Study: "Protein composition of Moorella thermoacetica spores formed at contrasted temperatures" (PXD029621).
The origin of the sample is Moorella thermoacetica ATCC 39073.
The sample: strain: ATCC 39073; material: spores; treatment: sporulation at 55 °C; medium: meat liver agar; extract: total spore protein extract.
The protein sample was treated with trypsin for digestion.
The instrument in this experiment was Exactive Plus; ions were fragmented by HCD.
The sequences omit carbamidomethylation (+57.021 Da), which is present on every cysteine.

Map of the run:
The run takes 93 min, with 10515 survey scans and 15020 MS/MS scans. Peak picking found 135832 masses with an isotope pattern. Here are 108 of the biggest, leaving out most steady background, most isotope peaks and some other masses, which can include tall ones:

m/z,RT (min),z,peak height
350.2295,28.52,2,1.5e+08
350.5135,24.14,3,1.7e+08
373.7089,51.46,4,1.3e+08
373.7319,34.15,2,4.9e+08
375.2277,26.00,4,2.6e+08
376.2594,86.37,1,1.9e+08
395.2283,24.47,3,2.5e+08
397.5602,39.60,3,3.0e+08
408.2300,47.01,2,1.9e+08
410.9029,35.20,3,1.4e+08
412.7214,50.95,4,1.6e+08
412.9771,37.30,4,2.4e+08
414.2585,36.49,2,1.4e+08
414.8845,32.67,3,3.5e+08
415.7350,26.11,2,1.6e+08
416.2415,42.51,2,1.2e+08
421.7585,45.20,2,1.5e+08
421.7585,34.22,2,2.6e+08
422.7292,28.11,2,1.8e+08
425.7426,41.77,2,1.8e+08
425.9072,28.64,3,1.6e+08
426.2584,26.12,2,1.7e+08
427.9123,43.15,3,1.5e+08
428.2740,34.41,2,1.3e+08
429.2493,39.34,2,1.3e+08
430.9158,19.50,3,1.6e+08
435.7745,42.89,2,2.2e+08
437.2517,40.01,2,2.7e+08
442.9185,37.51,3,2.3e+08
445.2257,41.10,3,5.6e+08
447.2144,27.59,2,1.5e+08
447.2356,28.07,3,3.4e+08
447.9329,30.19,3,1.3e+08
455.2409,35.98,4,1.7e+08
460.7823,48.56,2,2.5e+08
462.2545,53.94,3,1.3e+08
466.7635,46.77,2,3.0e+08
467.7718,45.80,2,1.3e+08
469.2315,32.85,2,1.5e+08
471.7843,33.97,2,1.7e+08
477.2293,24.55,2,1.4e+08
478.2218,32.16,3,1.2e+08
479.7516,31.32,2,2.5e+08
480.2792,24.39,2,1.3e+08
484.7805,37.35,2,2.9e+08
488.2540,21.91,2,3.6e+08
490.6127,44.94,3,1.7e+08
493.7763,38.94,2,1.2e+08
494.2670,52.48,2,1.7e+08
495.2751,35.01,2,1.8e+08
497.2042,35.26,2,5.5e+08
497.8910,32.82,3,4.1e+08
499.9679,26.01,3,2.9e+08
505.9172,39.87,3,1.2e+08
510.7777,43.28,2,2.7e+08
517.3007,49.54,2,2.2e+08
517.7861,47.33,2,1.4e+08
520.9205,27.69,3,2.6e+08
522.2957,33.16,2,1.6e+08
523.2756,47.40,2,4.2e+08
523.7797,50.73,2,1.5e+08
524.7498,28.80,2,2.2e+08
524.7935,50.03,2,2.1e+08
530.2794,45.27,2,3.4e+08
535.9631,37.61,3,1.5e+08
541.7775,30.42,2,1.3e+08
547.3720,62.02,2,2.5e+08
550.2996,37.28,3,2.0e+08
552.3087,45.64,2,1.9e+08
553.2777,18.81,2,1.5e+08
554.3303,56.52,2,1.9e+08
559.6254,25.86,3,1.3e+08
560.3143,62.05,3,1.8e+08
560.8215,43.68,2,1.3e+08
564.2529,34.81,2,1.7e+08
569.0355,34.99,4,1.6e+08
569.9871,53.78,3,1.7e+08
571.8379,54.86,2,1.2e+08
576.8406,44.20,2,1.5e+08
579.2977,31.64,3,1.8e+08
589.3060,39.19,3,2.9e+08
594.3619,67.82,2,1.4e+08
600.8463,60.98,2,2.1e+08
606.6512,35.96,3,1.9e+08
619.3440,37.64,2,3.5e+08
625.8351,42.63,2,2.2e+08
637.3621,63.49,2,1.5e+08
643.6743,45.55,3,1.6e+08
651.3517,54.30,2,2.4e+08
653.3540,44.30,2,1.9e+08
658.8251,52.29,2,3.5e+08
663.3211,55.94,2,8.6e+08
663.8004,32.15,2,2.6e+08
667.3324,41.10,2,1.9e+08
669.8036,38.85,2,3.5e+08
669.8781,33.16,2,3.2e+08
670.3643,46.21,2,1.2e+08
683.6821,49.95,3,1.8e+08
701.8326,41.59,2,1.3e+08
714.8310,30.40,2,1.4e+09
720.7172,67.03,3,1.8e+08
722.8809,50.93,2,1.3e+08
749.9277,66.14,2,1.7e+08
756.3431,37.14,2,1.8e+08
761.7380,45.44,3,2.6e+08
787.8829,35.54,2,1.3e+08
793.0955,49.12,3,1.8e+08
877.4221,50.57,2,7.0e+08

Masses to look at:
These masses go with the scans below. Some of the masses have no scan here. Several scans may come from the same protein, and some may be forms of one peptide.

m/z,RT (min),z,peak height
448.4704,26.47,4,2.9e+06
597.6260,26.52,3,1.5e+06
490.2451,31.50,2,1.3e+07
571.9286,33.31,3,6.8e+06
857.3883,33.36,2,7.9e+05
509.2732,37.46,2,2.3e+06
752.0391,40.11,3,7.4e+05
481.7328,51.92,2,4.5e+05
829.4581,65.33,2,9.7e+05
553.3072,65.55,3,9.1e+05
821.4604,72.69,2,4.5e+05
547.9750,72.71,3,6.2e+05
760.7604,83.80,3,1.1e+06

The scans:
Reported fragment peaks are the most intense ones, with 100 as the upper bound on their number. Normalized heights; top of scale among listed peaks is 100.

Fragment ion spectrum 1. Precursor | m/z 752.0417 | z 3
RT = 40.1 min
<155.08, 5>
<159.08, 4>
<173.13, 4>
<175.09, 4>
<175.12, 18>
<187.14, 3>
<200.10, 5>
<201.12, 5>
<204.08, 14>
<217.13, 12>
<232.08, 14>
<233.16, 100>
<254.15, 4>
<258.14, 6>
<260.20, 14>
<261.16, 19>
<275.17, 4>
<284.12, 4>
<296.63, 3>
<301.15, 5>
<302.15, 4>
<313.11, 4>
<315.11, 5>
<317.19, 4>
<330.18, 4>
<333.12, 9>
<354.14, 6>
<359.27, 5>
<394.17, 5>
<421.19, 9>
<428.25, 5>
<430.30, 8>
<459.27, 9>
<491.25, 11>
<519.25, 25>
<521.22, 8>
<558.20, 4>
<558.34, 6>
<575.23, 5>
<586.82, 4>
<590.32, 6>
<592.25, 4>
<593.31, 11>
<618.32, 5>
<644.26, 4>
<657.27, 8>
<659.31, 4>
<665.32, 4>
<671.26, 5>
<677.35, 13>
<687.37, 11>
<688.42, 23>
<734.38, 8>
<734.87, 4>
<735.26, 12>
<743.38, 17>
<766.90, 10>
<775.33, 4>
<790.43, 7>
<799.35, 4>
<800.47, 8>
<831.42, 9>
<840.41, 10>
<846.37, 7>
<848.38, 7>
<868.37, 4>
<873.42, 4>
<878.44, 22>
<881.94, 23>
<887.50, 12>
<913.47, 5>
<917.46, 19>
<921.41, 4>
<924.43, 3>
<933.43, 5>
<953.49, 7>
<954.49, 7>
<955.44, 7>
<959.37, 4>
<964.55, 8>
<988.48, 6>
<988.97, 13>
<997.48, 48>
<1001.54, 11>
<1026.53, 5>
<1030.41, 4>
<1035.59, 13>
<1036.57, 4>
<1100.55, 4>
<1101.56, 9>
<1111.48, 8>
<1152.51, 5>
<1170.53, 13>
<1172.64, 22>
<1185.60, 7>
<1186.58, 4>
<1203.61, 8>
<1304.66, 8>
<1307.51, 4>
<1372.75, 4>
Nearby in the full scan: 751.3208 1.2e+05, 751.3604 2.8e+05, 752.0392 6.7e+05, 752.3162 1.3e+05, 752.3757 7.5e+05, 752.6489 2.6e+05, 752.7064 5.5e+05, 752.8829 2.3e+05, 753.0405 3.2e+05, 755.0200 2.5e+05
Peptide: FICATECTVHANYKEAVLK 99%
Peak annotations:
| m/z | ion |
|---|---|
| 260.20 | y2 +LK |
| 359.27 | y3 +V |
| 430.30 | y4 +A |
| 964.55 | y8 |
| 1035.59 | y9 +A |
| 1172.64 | y10 +H |
| 586.82 | y10^2 |
| 1372.75 | y12 +TV |
| 766.90 | y13^2 +C |
| 831.42 | y14^2 +E |
| 881.94 | y15^2 +T |
| 917.46 | y16^2 +A |
| 997.48 | y17^2 +C |
| 665.32 | y17^3 |
| 261.16 | b2 +FI |
| 421.19 | b3 +C |
| 848.38 | b14^2 |
| 873.42 | y15-17^2 |
| 988.48 | y17-18^2 |
| 775.33 | b13-18^2 |
| 233.16 | a2 |
| 315.11 | internal CAT-18 |
| 333.12 | internal CAT |
| 428.25 | internal KEAV |

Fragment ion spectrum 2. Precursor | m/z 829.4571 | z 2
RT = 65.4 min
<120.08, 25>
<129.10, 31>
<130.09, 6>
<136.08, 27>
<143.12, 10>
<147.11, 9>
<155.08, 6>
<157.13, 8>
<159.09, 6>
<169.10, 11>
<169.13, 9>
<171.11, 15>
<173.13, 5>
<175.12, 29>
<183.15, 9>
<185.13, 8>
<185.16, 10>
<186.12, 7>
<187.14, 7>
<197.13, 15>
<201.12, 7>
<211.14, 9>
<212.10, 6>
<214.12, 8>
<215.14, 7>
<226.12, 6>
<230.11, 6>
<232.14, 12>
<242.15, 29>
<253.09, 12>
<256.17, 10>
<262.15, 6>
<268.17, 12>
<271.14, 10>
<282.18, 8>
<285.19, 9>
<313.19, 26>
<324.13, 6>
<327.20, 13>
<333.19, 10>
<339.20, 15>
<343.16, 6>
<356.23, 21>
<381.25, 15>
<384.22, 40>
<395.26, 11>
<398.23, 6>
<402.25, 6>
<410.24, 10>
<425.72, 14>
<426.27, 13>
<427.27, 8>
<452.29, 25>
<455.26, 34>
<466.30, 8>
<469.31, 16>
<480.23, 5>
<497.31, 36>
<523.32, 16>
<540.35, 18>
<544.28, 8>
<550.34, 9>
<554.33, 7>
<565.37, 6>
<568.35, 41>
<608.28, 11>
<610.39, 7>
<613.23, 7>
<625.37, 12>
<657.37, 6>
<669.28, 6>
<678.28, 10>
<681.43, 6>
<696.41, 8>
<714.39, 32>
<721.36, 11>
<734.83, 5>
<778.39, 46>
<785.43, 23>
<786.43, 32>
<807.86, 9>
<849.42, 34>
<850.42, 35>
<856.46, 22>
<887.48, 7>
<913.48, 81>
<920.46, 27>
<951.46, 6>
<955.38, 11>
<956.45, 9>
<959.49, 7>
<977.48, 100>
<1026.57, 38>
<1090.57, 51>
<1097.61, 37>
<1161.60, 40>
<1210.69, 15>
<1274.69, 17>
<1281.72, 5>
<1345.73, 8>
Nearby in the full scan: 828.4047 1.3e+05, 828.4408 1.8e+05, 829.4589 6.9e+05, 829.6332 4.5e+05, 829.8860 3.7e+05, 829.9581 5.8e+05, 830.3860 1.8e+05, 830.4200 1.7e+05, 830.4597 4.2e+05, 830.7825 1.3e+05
Peptide: GLAAALALGAAGIQM[Oxidation]GTR 99%
Peak annotations:
| m/z | ion |
|---|---|
| 175.12 | y1 +R |
| 333.19 | y3 +GT |
| 480.23 | y4 +M[Oxidation] |
| 608.28 | y5 +Q |
| 721.36 | y6 +I |
| 778.39 | y7 +G |
| 849.42 | y8 +A |
| 920.46 | y9 +A |
| 977.48 | y10 +G |
| 1090.57 | y11 +L |
| 1161.60 | y12 +A |
| 1274.69 | y13 +L |
| 1345.73 | y14 +A |
| 171.11 | b2 +GL |
| 242.15 | b3 +A |
| 313.19 | b4 +A |
| 384.22 | b5 +A |
| 497.31 | b6 +L |
| 568.35 | b7 +A |
| 681.43 | b8 +L |
| 544.28 | y5-64 |
| 714.39 | y7-64 |
| 785.43 | y8-64 |
| 856.46 | y9-64 |
| 913.48 | y10-64 |
| 1026.57 | y11-64 |
| 1097.61 | y12-64 |
| 1210.69 | y13-64 |
| 1281.72 | y14-64 |
| 550.34 | b7-18 |
| 143.12 | a2 |
| 285.19 | a4 |
| 356.23 | a5 |
| 469.31 | a6 |
| 540.35 | a7 |
| 214.12 | internal AAA |
| 256.17 | internal LAA |
| 327.20 | internal LAAA |
| 850.42 | y8+i |

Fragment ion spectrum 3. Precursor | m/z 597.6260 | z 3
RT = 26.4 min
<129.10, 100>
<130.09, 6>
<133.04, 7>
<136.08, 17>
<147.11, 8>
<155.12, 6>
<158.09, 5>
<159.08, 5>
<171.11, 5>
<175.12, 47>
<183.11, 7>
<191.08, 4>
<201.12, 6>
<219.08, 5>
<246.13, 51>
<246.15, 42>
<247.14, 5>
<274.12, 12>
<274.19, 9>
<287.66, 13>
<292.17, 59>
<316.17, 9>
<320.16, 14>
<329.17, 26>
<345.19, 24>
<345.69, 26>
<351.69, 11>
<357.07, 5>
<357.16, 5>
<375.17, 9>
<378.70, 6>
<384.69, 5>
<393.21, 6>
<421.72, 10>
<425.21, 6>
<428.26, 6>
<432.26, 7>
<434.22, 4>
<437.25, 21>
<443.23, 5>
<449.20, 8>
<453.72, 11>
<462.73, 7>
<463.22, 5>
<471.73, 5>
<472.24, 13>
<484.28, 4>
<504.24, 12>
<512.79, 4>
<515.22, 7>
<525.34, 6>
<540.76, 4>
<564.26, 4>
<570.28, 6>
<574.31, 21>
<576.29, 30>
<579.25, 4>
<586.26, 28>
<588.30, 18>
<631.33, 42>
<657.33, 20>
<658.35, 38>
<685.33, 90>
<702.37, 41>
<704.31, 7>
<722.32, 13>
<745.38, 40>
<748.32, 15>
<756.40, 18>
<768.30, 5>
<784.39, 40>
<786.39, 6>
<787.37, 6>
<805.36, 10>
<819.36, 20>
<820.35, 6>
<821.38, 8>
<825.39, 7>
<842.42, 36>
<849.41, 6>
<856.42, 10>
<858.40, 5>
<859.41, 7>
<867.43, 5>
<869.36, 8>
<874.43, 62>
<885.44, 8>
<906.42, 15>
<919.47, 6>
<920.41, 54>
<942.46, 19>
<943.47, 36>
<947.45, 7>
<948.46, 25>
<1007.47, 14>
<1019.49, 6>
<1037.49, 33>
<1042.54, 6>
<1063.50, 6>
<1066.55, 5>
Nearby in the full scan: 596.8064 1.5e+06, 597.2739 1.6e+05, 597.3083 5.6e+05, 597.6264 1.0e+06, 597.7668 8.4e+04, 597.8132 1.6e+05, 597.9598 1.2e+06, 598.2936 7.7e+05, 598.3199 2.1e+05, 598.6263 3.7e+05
Peptide: AGDRDAVVTGM[Oxidation]AGHYVR 99%
Peak annotations:
| m/z | ion |
|---|---|
| 175.12 | y1 +R |
| 274.19 | y2 +V |
| 437.25 | y3 +Y |
| 574.31 | y4 +H |
| 287.66 | y4^2 |
| 631.33 | y5 +G |
| 316.17 | y5^2 |
| 702.37 | y6 +A |
| 351.69 | y6^2 |
| 849.41 | y7 +M[Oxidation] |
| 425.21 | y7^2 |
| 906.42 | y8 +G |
| 453.72 | y8^2 |
| 1007.47 | y9 +T |
| 504.24 | y9^2 |
| 515.22 | b5 |
| 586.26 | b6 +A |
| 685.33 | b7 +V |
| 784.39 | b8 +V |
| 885.44 | b9 +T |
| 443.23 | b9^2 |
| 942.46 | b10 +G |
| 471.73 | b10^2 |
| 158.09 | y1-17 |
| 393.21 | y7-64^2 |
| 842.42 | y8-64 |
| 421.72 | y8-64^2 |
| 943.47 | y9-64 |
| 472.24 | y9-64^2 |
| 1042.54 | y10-64 |
| 867.43 | b9-18 |
| 434.22 | b9-18^2 |
| 462.73 | b10-18^2 |
| 463.22 | b10-17^2 |
| 657.33 | a7 |
| 756.40 | a8 |
| 576.29 | precursor-64^3 |
| 136.08 | Y immonium |

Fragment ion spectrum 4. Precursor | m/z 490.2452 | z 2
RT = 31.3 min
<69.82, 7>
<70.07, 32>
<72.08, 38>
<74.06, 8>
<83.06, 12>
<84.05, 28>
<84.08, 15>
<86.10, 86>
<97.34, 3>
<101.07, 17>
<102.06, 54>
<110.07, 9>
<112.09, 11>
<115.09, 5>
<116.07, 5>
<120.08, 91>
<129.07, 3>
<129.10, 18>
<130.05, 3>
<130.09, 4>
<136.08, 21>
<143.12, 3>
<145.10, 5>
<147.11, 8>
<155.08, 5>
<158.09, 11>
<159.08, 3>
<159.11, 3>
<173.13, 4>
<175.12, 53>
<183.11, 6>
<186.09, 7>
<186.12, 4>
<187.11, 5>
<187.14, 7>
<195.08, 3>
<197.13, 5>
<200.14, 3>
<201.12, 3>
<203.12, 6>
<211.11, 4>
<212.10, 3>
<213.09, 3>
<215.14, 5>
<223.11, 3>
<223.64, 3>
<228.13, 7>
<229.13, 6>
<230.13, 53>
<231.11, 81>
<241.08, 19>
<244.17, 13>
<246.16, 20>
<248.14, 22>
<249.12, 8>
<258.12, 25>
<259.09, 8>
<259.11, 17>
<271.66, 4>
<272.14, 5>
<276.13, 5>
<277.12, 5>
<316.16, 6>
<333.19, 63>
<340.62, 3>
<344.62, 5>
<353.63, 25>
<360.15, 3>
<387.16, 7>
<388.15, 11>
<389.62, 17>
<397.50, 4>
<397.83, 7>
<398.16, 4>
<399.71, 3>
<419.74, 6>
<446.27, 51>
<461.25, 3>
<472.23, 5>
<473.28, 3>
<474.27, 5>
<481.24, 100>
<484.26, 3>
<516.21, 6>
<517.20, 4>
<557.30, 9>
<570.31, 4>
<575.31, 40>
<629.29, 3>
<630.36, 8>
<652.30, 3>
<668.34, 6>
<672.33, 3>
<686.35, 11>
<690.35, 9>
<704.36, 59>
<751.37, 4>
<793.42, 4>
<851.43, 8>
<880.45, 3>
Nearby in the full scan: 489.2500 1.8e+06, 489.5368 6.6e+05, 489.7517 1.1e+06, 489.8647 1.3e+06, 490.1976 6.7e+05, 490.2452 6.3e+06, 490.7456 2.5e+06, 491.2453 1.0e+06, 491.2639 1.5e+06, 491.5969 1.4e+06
Peptide: QFEELSAR 99%
Peak annotations:
| m/z | ion |
|---|---|
| 175.12 | y1 +R |
| 246.16 | y2 +A |
| 333.19 | y3 +S |
| 446.27 | y4 +L |
| 223.64 | y4^2 |
| 575.31 | y5 +E |
| 704.36 | y6 +E |
| 851.43 | y7 +F |
| 276.13 | b2 +QF |
| 158.09 | y1-17 |
| 229.13 | y2-17 |
| 316.16 | y3-17 |
| 557.30 | y5-18 |
| 686.35 | y6-18 |
| 258.12 | b2-18 |
| 259.11 | b2-17 |
| 387.16 | b3-18 |
| 388.15 | b3-17 |
| 516.21 | b4-18 |
| 517.20 | b4-17 |
| 629.29 | b5-18 |
| 101.07 | a1 |
| 248.14 | a2 |
| 481.24 | precursor-18^2 |
| 159.08 | internal SA |
| 173.13 | internal LS-28 |
| 183.11 | internal LS-18 |
| 201.12 | internal LS |
| 249.12 | internal FE-28 |
| 277.12 | internal FE |
| 84.05 | E-18 immonium |
| 86.10 | L/I immonium |
| 102.06 | E immonium |
| 112.09 | R-17 immonium |
| 120.08 | F immonium |

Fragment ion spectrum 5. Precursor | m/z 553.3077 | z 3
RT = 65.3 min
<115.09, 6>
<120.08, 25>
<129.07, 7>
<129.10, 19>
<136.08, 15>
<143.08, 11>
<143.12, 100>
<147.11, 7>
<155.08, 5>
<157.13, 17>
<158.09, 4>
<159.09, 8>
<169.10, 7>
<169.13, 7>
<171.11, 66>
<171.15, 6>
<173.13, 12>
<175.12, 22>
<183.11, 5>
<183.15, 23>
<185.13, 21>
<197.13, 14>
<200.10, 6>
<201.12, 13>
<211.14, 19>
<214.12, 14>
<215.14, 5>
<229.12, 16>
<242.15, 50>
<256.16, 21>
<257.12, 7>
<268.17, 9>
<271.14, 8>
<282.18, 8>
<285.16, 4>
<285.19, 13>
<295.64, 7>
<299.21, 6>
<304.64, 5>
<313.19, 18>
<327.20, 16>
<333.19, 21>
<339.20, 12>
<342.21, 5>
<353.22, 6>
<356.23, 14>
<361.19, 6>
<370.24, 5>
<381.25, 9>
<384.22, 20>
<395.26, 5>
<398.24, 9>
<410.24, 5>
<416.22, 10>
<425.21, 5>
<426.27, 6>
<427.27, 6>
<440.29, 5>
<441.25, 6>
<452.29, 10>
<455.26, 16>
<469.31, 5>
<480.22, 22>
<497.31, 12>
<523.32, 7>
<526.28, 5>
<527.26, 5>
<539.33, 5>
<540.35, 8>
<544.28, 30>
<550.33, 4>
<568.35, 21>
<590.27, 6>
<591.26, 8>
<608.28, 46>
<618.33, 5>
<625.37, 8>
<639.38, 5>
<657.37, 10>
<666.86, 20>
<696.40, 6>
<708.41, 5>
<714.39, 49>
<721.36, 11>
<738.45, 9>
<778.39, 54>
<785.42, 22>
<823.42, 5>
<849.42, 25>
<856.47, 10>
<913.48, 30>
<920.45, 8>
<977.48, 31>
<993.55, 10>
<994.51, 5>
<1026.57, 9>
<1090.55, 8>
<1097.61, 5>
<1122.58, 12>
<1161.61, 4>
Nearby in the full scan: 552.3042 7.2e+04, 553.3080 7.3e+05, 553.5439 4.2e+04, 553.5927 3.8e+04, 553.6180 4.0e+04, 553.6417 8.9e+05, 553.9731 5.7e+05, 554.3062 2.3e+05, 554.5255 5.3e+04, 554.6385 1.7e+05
The same neutral mass as scan 2, at another charge and at about the same time. Shared peaks include scan 2's y3, y4, y5, y6, y7, y8, y10 and y12.
Peptide: GLAAALALGAAGIQM[Oxidation]GTR 99%
Peak annotations:
| m/z | ion |
|---|---|
| 175.12 | y1 +R |
| 333.19 | y3 +GT |
| 480.22 | y4 +M[Oxidation] |
| 608.28 | y5 +Q |
| 304.64 | y5^2 |
| 721.36 | y6 +I |
| 361.19 | y6^2 |
| 778.39 | y7 +G |
| 849.42 | y8 +A |
| 425.21 | y8^2 |
| 977.48 | y10 +GA |
| 1161.61 | y12 +AL |
| 171.11 | b2 +GL |
| 242.15 | b3 +A |
| 313.19 | b4 +A |
| 384.22 | b5 +A |
| 497.31 | b6 +L |
| 568.35 | b7 +A |
| 738.45 | b9 +LG |
| 158.09 | y1-17 |
| 416.22 | y4-64 |
| 544.28 | y5-64 |
| 590.27 | y5-18 |
| 591.26 | y5-17 |
| 295.64 | y5-18^2 |
| 657.37 | y6-64 |
| 714.39 | y7-64 |
| 785.42 | y8-64 |
| 856.47 | y9-64 |
| 913.48 | y10-64 |
| 1026.57 | y11-64 |
| 1097.61 | y12-64 |
| 550.33 | b7-18 |
| 143.12 | a2 |
| 285.19 | a4 |
| 356.23 | a5 |
| 469.31 | a6 |
| 540.35 | a7 |
| 115.09 | internal AA-28 |
| 129.07 | internal GA |
| 143.08 | internal AA |
| 157.13 | internal LA-28 |
| 185.13 | internal LA |
| 200.10 | internal GAA |
| 214.12 | internal AAA |
| 256.16 | internal LAA |
| 257.12 | internal GAAG |
| 327.20 | internal LAAA |

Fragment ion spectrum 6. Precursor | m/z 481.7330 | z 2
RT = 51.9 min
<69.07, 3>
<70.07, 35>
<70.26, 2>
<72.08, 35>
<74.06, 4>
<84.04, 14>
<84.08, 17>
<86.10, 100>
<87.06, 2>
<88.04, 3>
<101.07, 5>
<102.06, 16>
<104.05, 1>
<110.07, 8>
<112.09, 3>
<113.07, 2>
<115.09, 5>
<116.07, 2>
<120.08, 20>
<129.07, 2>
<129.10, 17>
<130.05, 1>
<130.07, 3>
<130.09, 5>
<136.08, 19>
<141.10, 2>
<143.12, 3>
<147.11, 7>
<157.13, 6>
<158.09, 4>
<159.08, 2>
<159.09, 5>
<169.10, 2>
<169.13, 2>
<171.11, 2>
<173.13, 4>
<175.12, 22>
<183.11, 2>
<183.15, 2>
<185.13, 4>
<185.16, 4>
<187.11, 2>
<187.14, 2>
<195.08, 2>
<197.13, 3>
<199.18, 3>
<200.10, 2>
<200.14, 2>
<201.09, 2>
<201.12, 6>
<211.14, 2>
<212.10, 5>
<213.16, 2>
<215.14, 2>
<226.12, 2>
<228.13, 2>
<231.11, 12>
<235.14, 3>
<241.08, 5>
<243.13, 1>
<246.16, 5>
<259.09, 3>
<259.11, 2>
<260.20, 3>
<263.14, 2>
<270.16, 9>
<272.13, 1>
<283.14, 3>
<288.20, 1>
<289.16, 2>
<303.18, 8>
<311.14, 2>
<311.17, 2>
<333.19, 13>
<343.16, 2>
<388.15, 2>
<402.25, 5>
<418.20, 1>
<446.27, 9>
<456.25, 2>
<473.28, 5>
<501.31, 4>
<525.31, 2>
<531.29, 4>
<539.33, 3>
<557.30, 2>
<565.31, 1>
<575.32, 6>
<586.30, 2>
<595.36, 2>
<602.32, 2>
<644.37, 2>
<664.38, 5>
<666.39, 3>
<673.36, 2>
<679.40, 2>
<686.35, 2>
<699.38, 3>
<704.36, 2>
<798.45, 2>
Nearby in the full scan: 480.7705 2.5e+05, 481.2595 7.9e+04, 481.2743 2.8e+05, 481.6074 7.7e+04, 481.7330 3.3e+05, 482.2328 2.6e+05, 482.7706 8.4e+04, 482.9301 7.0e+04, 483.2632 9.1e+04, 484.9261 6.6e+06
Compared with scan 4, this peptide measures about 17.02 Da lighter. The peaks in common include scan 4's y1, y2, y3, y4, y5 and y6. Moved by the same mass: that scan's b2 to 259.11.
Peptide: [Gln->pyro-Glu]-QFEELSAR 99%
Peak annotations:
| m/z | ion |
|---|---|
| 175.12 | y1 +R |
| 246.16 | y2 +A |
| 333.19 | y3 +S |
| 446.27 | y4 +L |
| 575.32 | y5 +E |
| 704.36 | y6 +E |
| 259.11 | b2 +[Gln->pyro-Glu]-QF |
| 388.15 | b3 +E |
| 158.09 | y1-17 |
| 557.30 | y5-18 |
| 686.35 | y6-18 |
| 84.04 | a1 |
| 231.11 | a2 |
| 86.10 | L/I immonium |
| 101.07 | Q immonium |
| 102.06 | E immonium |
| 112.09 | R-17 immonium |
| 120.08 | F immonium |

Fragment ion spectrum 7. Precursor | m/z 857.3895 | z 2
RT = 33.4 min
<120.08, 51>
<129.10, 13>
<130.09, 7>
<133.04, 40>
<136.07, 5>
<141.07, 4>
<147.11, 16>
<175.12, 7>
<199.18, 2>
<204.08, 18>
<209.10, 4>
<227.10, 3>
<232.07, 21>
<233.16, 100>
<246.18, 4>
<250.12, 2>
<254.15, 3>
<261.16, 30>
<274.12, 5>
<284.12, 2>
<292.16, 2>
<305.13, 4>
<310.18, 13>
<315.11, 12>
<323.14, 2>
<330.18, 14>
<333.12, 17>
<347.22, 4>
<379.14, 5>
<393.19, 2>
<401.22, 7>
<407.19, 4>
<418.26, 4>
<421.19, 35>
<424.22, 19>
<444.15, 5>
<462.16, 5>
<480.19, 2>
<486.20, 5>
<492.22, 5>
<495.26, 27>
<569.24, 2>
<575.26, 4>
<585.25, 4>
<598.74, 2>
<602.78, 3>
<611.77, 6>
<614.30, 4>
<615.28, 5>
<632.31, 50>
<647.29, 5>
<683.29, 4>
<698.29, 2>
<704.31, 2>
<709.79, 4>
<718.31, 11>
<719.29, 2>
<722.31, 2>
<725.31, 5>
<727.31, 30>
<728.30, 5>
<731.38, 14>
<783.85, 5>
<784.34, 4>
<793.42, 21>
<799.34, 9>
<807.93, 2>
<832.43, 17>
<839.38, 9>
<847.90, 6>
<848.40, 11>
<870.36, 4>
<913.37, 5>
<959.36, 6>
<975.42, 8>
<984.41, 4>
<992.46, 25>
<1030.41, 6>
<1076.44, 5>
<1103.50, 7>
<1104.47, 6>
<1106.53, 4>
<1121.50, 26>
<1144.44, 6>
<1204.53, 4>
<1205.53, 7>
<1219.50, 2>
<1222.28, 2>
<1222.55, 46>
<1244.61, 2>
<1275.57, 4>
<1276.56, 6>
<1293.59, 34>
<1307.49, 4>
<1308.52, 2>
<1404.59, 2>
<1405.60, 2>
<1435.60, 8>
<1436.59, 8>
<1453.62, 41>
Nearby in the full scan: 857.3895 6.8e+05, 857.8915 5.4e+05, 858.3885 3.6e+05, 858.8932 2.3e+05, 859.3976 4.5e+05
Against scan 1, the neutral mass is about 540.34 Da lighter. The peaks in common include that scan's b2 and b3. Shifted by that mass, divided by the ion's charge: scan 1's y8 to 424.22 (y3 here), y9 to 495.26 (y4 here), y10 to 632.31 (y5 here), y12 to 832.43 (y7 here), y15^2 to 611.77 (y10^2 here).
Peptide: FICATECTVHANYK 99%
Peak annotations:
| m/z | ion |
|---|---|
| 147.11 | y1 +K |
| 310.18 | y2 +Y |
| 424.22 | y3 +N |
| 495.26 | y4 +A |
| 632.31 | y5 +H |
| 731.38 | y6 +V |
| 832.43 | y7 +T |
| 992.46 | y8 +C |
| 1121.50 | y9 +E |
| 1222.55 | y10 +T |
| 611.77 | y10^2 |
| 1293.59 | y11 +A |
| 1453.62 | y12 +C |
| 727.31 | y12^2 |
| 783.85 | y13^2 +I |
| 261.16 | b2 +FI |
| 421.19 | b3 +C |
| 492.22 | b4 +A |
| 722.31 | b6 +TE |
| 784.34 | b13^2 |
| 129.10 | y1-18 |
| 130.09 | y1-17 |
| 292.16 | y2-18 |
| 407.19 | y3-17 |
| 615.28 | y5-17 |
| 1103.50 | y9-18 |
| 1104.47 | y9-17 |
| 1204.53 | y10-18 |
| 1205.53 | y10-17 |
| 602.78 | y10-18^2 |
| 1276.56 | y11-17 |
| 1435.60 | y12-18 |
| 1436.59 | y12-17 |
| 718.31 | y12-18^2 |
| 704.31 | b6-18 |
| 233.16 | a2 |
| 393.19 | a3 |
| 204.08 | internal CA-28 |
| 209.10 | internal HA |
| 232.07 | internal CA |
| 274.12 | internal IC |
| 315.11 | internal CAT-18 |
| 323.14 | internal HAN |
| 333.12 | internal CAT |
| 462.16 | internal CATE |
| 120.08 | F immonium |
| 133.04 | C(cam) immonium |
| 136.07 | Y immonium |

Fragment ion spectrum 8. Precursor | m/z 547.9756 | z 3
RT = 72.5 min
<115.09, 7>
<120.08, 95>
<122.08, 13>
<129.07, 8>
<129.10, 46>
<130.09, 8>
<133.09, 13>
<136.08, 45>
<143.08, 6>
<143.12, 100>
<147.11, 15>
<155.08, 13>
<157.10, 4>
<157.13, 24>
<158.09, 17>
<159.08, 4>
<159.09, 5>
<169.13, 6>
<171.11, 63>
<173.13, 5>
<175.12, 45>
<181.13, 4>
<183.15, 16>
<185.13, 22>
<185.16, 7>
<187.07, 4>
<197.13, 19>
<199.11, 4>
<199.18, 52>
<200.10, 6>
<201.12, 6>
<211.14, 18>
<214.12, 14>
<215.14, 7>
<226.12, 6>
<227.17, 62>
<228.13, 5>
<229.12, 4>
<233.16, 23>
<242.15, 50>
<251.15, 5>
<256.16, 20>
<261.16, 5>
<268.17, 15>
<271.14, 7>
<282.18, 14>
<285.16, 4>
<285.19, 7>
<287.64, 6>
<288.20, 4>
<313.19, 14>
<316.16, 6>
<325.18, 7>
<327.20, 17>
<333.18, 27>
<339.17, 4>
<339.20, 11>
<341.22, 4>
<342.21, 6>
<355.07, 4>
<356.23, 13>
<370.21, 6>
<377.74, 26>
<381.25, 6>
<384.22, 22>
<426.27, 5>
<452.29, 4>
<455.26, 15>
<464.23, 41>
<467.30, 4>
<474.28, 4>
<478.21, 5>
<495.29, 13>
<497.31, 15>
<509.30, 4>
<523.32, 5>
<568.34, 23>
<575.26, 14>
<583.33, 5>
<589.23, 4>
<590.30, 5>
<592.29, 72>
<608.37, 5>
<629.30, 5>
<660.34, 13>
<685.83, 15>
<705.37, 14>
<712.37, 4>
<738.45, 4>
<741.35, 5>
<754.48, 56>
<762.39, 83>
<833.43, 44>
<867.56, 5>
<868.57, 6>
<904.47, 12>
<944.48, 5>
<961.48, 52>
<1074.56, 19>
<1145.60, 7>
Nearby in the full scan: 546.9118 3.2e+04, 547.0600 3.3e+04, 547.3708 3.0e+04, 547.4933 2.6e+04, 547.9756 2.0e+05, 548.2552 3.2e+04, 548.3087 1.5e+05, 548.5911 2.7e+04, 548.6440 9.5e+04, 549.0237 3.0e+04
Relative to scan 2, this peptide measures about 15.99 Da lighter. Recurring here: scan 2's b2, b3, b4, b5, b6, b7, y1 and y3. Shifted by that mass: that scan's y4 to 464.23, y5 to 592.29, y6 to 705.37, y7 to 762.39, y8 to 833.43.
Peptide: GLAAALALGAAGIQMGTR 99%
Peak annotations:
| m/z | ion |
|---|---|
| 175.12 | y1 +R |
| 333.18 | y3 +GT |
| 464.23 | y4 +M |
| 592.29 | y5 +Q |
| 705.37 | y6 +I |
| 762.39 | y7 +G |
| 833.43 | y8 +A |
| 904.47 | y9 +A |
| 961.48 | y10 +G |
| 1074.56 | y11 +L |
| 1145.60 | y12 +A |
| 171.11 | b2 +GL |
| 242.15 | b3 +A |
| 313.19 | b4 +A |
| 384.22 | b5 +A |
| 497.31 | b6 +L |
| 568.34 | b7 +A |
| 738.45 | b9 +LG |
| 158.09 | y1-17 |
| 316.16 | y3-17 |
| 575.26 | y5-17 |
| 287.64 | y5-18^2 |
| 143.12 | a2 |
| 285.19 | a4 |
| 356.23 | a5 |
| 115.09 | internal AA-28 |
| 129.07 | internal GA |
| 143.08 | internal AA |
| 157.13 | internal LA-28 |
| 159.08 | internal GT |
| 185.13 | internal LA |
| 200.10 | internal GAA |
| 214.12 | internal AAA |
| 256.16 | internal LAA |
| 327.20 | internal LAAA |
| 370.21 | internal AGIQ |

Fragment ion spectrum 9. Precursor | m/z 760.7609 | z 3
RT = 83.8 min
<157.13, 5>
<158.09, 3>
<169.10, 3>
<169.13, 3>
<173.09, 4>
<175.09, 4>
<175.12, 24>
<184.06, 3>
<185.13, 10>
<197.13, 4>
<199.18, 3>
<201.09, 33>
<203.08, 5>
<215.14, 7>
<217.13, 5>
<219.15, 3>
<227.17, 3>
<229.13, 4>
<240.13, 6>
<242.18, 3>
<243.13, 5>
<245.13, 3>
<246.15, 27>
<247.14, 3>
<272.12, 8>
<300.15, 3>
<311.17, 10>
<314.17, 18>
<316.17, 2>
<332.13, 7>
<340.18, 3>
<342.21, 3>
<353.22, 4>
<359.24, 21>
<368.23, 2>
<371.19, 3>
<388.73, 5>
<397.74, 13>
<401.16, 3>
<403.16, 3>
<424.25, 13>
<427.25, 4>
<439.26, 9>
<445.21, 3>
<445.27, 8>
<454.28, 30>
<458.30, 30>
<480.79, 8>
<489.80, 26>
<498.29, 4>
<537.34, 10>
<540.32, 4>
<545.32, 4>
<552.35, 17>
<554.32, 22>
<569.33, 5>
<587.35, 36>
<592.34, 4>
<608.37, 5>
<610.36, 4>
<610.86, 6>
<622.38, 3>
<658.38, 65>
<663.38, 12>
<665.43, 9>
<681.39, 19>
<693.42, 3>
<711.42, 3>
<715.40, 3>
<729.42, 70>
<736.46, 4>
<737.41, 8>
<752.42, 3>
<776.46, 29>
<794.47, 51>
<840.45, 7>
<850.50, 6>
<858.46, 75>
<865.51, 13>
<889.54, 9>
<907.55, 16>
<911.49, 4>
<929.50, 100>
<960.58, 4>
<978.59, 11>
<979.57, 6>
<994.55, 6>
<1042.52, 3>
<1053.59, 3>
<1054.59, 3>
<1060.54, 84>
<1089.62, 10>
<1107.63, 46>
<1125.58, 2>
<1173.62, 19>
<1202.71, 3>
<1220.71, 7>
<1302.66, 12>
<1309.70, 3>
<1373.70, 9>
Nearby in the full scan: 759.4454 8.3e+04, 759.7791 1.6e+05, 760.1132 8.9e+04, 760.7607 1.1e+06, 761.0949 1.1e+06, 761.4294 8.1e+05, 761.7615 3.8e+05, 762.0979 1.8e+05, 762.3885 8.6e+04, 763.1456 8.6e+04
Peptide: EIKPAAAIIAEIMAEAAEVIAR 99%
Peak annotations:
| m/z | ion |
|---|---|
| 175.12 | y1 +R |
| 246.15 | y2 +A |
| 359.24 | y3 +I |
| 458.30 | y4 +V |
| 587.35 | y5 +E |
| 658.38 | y6 +A |
| 729.42 | y7 +A |
| 858.46 | y8 +E |
| 929.50 | y9 +A |
| 1060.54 | y10 +M |
| 1173.62 | y11 +I |
| 1302.66 | y12 +E |
| 1373.70 | y13 +A |
| 243.13 | b2 +EI |
| 610.36 | b6 |
| 681.39 | b7 +A |
| 794.47 | b8 +I |
| 397.74 | b8^2 |
| 907.55 | b9 +I |
| 454.28 | b9^2 |
| 978.59 | b10 +A |
| 489.80 | b10^2 |
| 1107.63 | b11 +E |
| 554.32 | b11^2 |
| 1220.71 | b12 +I |
| 610.86 | b12^2 |
| 158.09 | y1-17 |
| 229.13 | y2-17 |
| 342.21 | y3-17 |
| 569.33 | y5-18 |
| 840.45 | y8-18 |
| 911.49 | y9-18 |
| 1042.52 | y10-18 |
| 353.22 | b3-18 |
| 592.34 | b6-18 |
| 663.38 | b7-18 |
| 776.46 | b8-18 |
| 388.73 | b8-18^2 |
| 889.54 | b9-18 |
| 445.27 | b9-18^2 |
| 960.58 | b10-18 |
| 480.79 | b10-18^2 |
| 1089.62 | b11-18 |
| 545.32 | b11-18^2 |
| 1202.71 | b12-18 |
| 215.14 | a2 |
| 157.13 | internal AI-28 |
| 169.10 | internal PA |
| 173.09 | internal AE-28 |
| 175.09 | internal MA-28 |
| 185.13 | internal AI |
| 199.18 | internal II-28 |
| 201.09 | internal AE |
| 203.08 | internal MA |
| 217.13 | internal IM-28 |
| 227.17 | internal II |
| 240.13 | internal PAA |
| 242.18 | internal IK |
| 245.13 | internal IM |
| 272.12 | internal AEA |
| 300.15 | internal AEV |
| 311.17 | internal PAAA |
| 314.17 | internal IAE |
| 316.17 | internal IMA |
| 332.13 | internal MAE |
| 368.23 | internal KPAA |
| 371.19 | internal AAEV |
| 401.16 | internal EAAE |
| 403.16 | internal MAEA |
| 424.25 | internal PAAAI |
| 427.25 | internal IIAE |
| 445.21 | internal AEIM |
| 537.34 | internal PAAAII |

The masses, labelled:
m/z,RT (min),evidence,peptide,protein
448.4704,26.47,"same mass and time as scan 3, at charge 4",AGDRDAVVTGM[Oxidation]AGHYVR,Probable nitronate monooxygenase (Q2RJX7)
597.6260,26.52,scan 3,AGDRDAVVTGM[Oxidation]AGHYVR,Probable nitronate monooxygenase (Q2RJX7)
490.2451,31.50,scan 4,QFEELSAR,Probable nitronate monooxygenase (Q2RJX7)
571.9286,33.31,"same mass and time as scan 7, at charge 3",FICATECTVHANYK,Probable nitronate monooxygenase (Q2RJX7)
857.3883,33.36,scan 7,FICATECTVHANYK,Probable nitronate monooxygenase (Q2RJX7)
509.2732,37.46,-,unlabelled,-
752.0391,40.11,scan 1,FICATECTVHANYKEAVLK,Probable nitronate monooxygenase (Q2RJX7)
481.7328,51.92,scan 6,[Gln->pyro-Glu]-QFEELSAR,Probable nitronate monooxygenase (Q2RJX7)
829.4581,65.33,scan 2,GLAAALALGAAGIQM[Oxidation]GTR,Probable nitronate monooxygenase (Q2RJX7)
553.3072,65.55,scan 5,GLAAALALGAAGIQM[Oxidation]GTR,Probable nitronate monooxygenase (Q2RJX7)
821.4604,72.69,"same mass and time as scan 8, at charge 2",GLAAALALGAAGIQMGTR,Probable nitronate monooxygenase (Q2RJX7)
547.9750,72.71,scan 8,GLAAALALGAAGIQMGTR,Probable nitronate monooxygenase (Q2RJX7)
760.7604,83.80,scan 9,EIKPAAAIIAEIMAEAAEVIAR,Probable nitronate monooxygenase (Q2RJX7)

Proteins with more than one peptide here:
- Scans 1, 2, 3, 4, 5, 6, 7, 8 and 9: 6 peptides of Probable nitronate monooxygenase (Moth_0946, Q2RJX7). These scans cover residues 177-230, 239-246 and 286-307 of its 313 residues.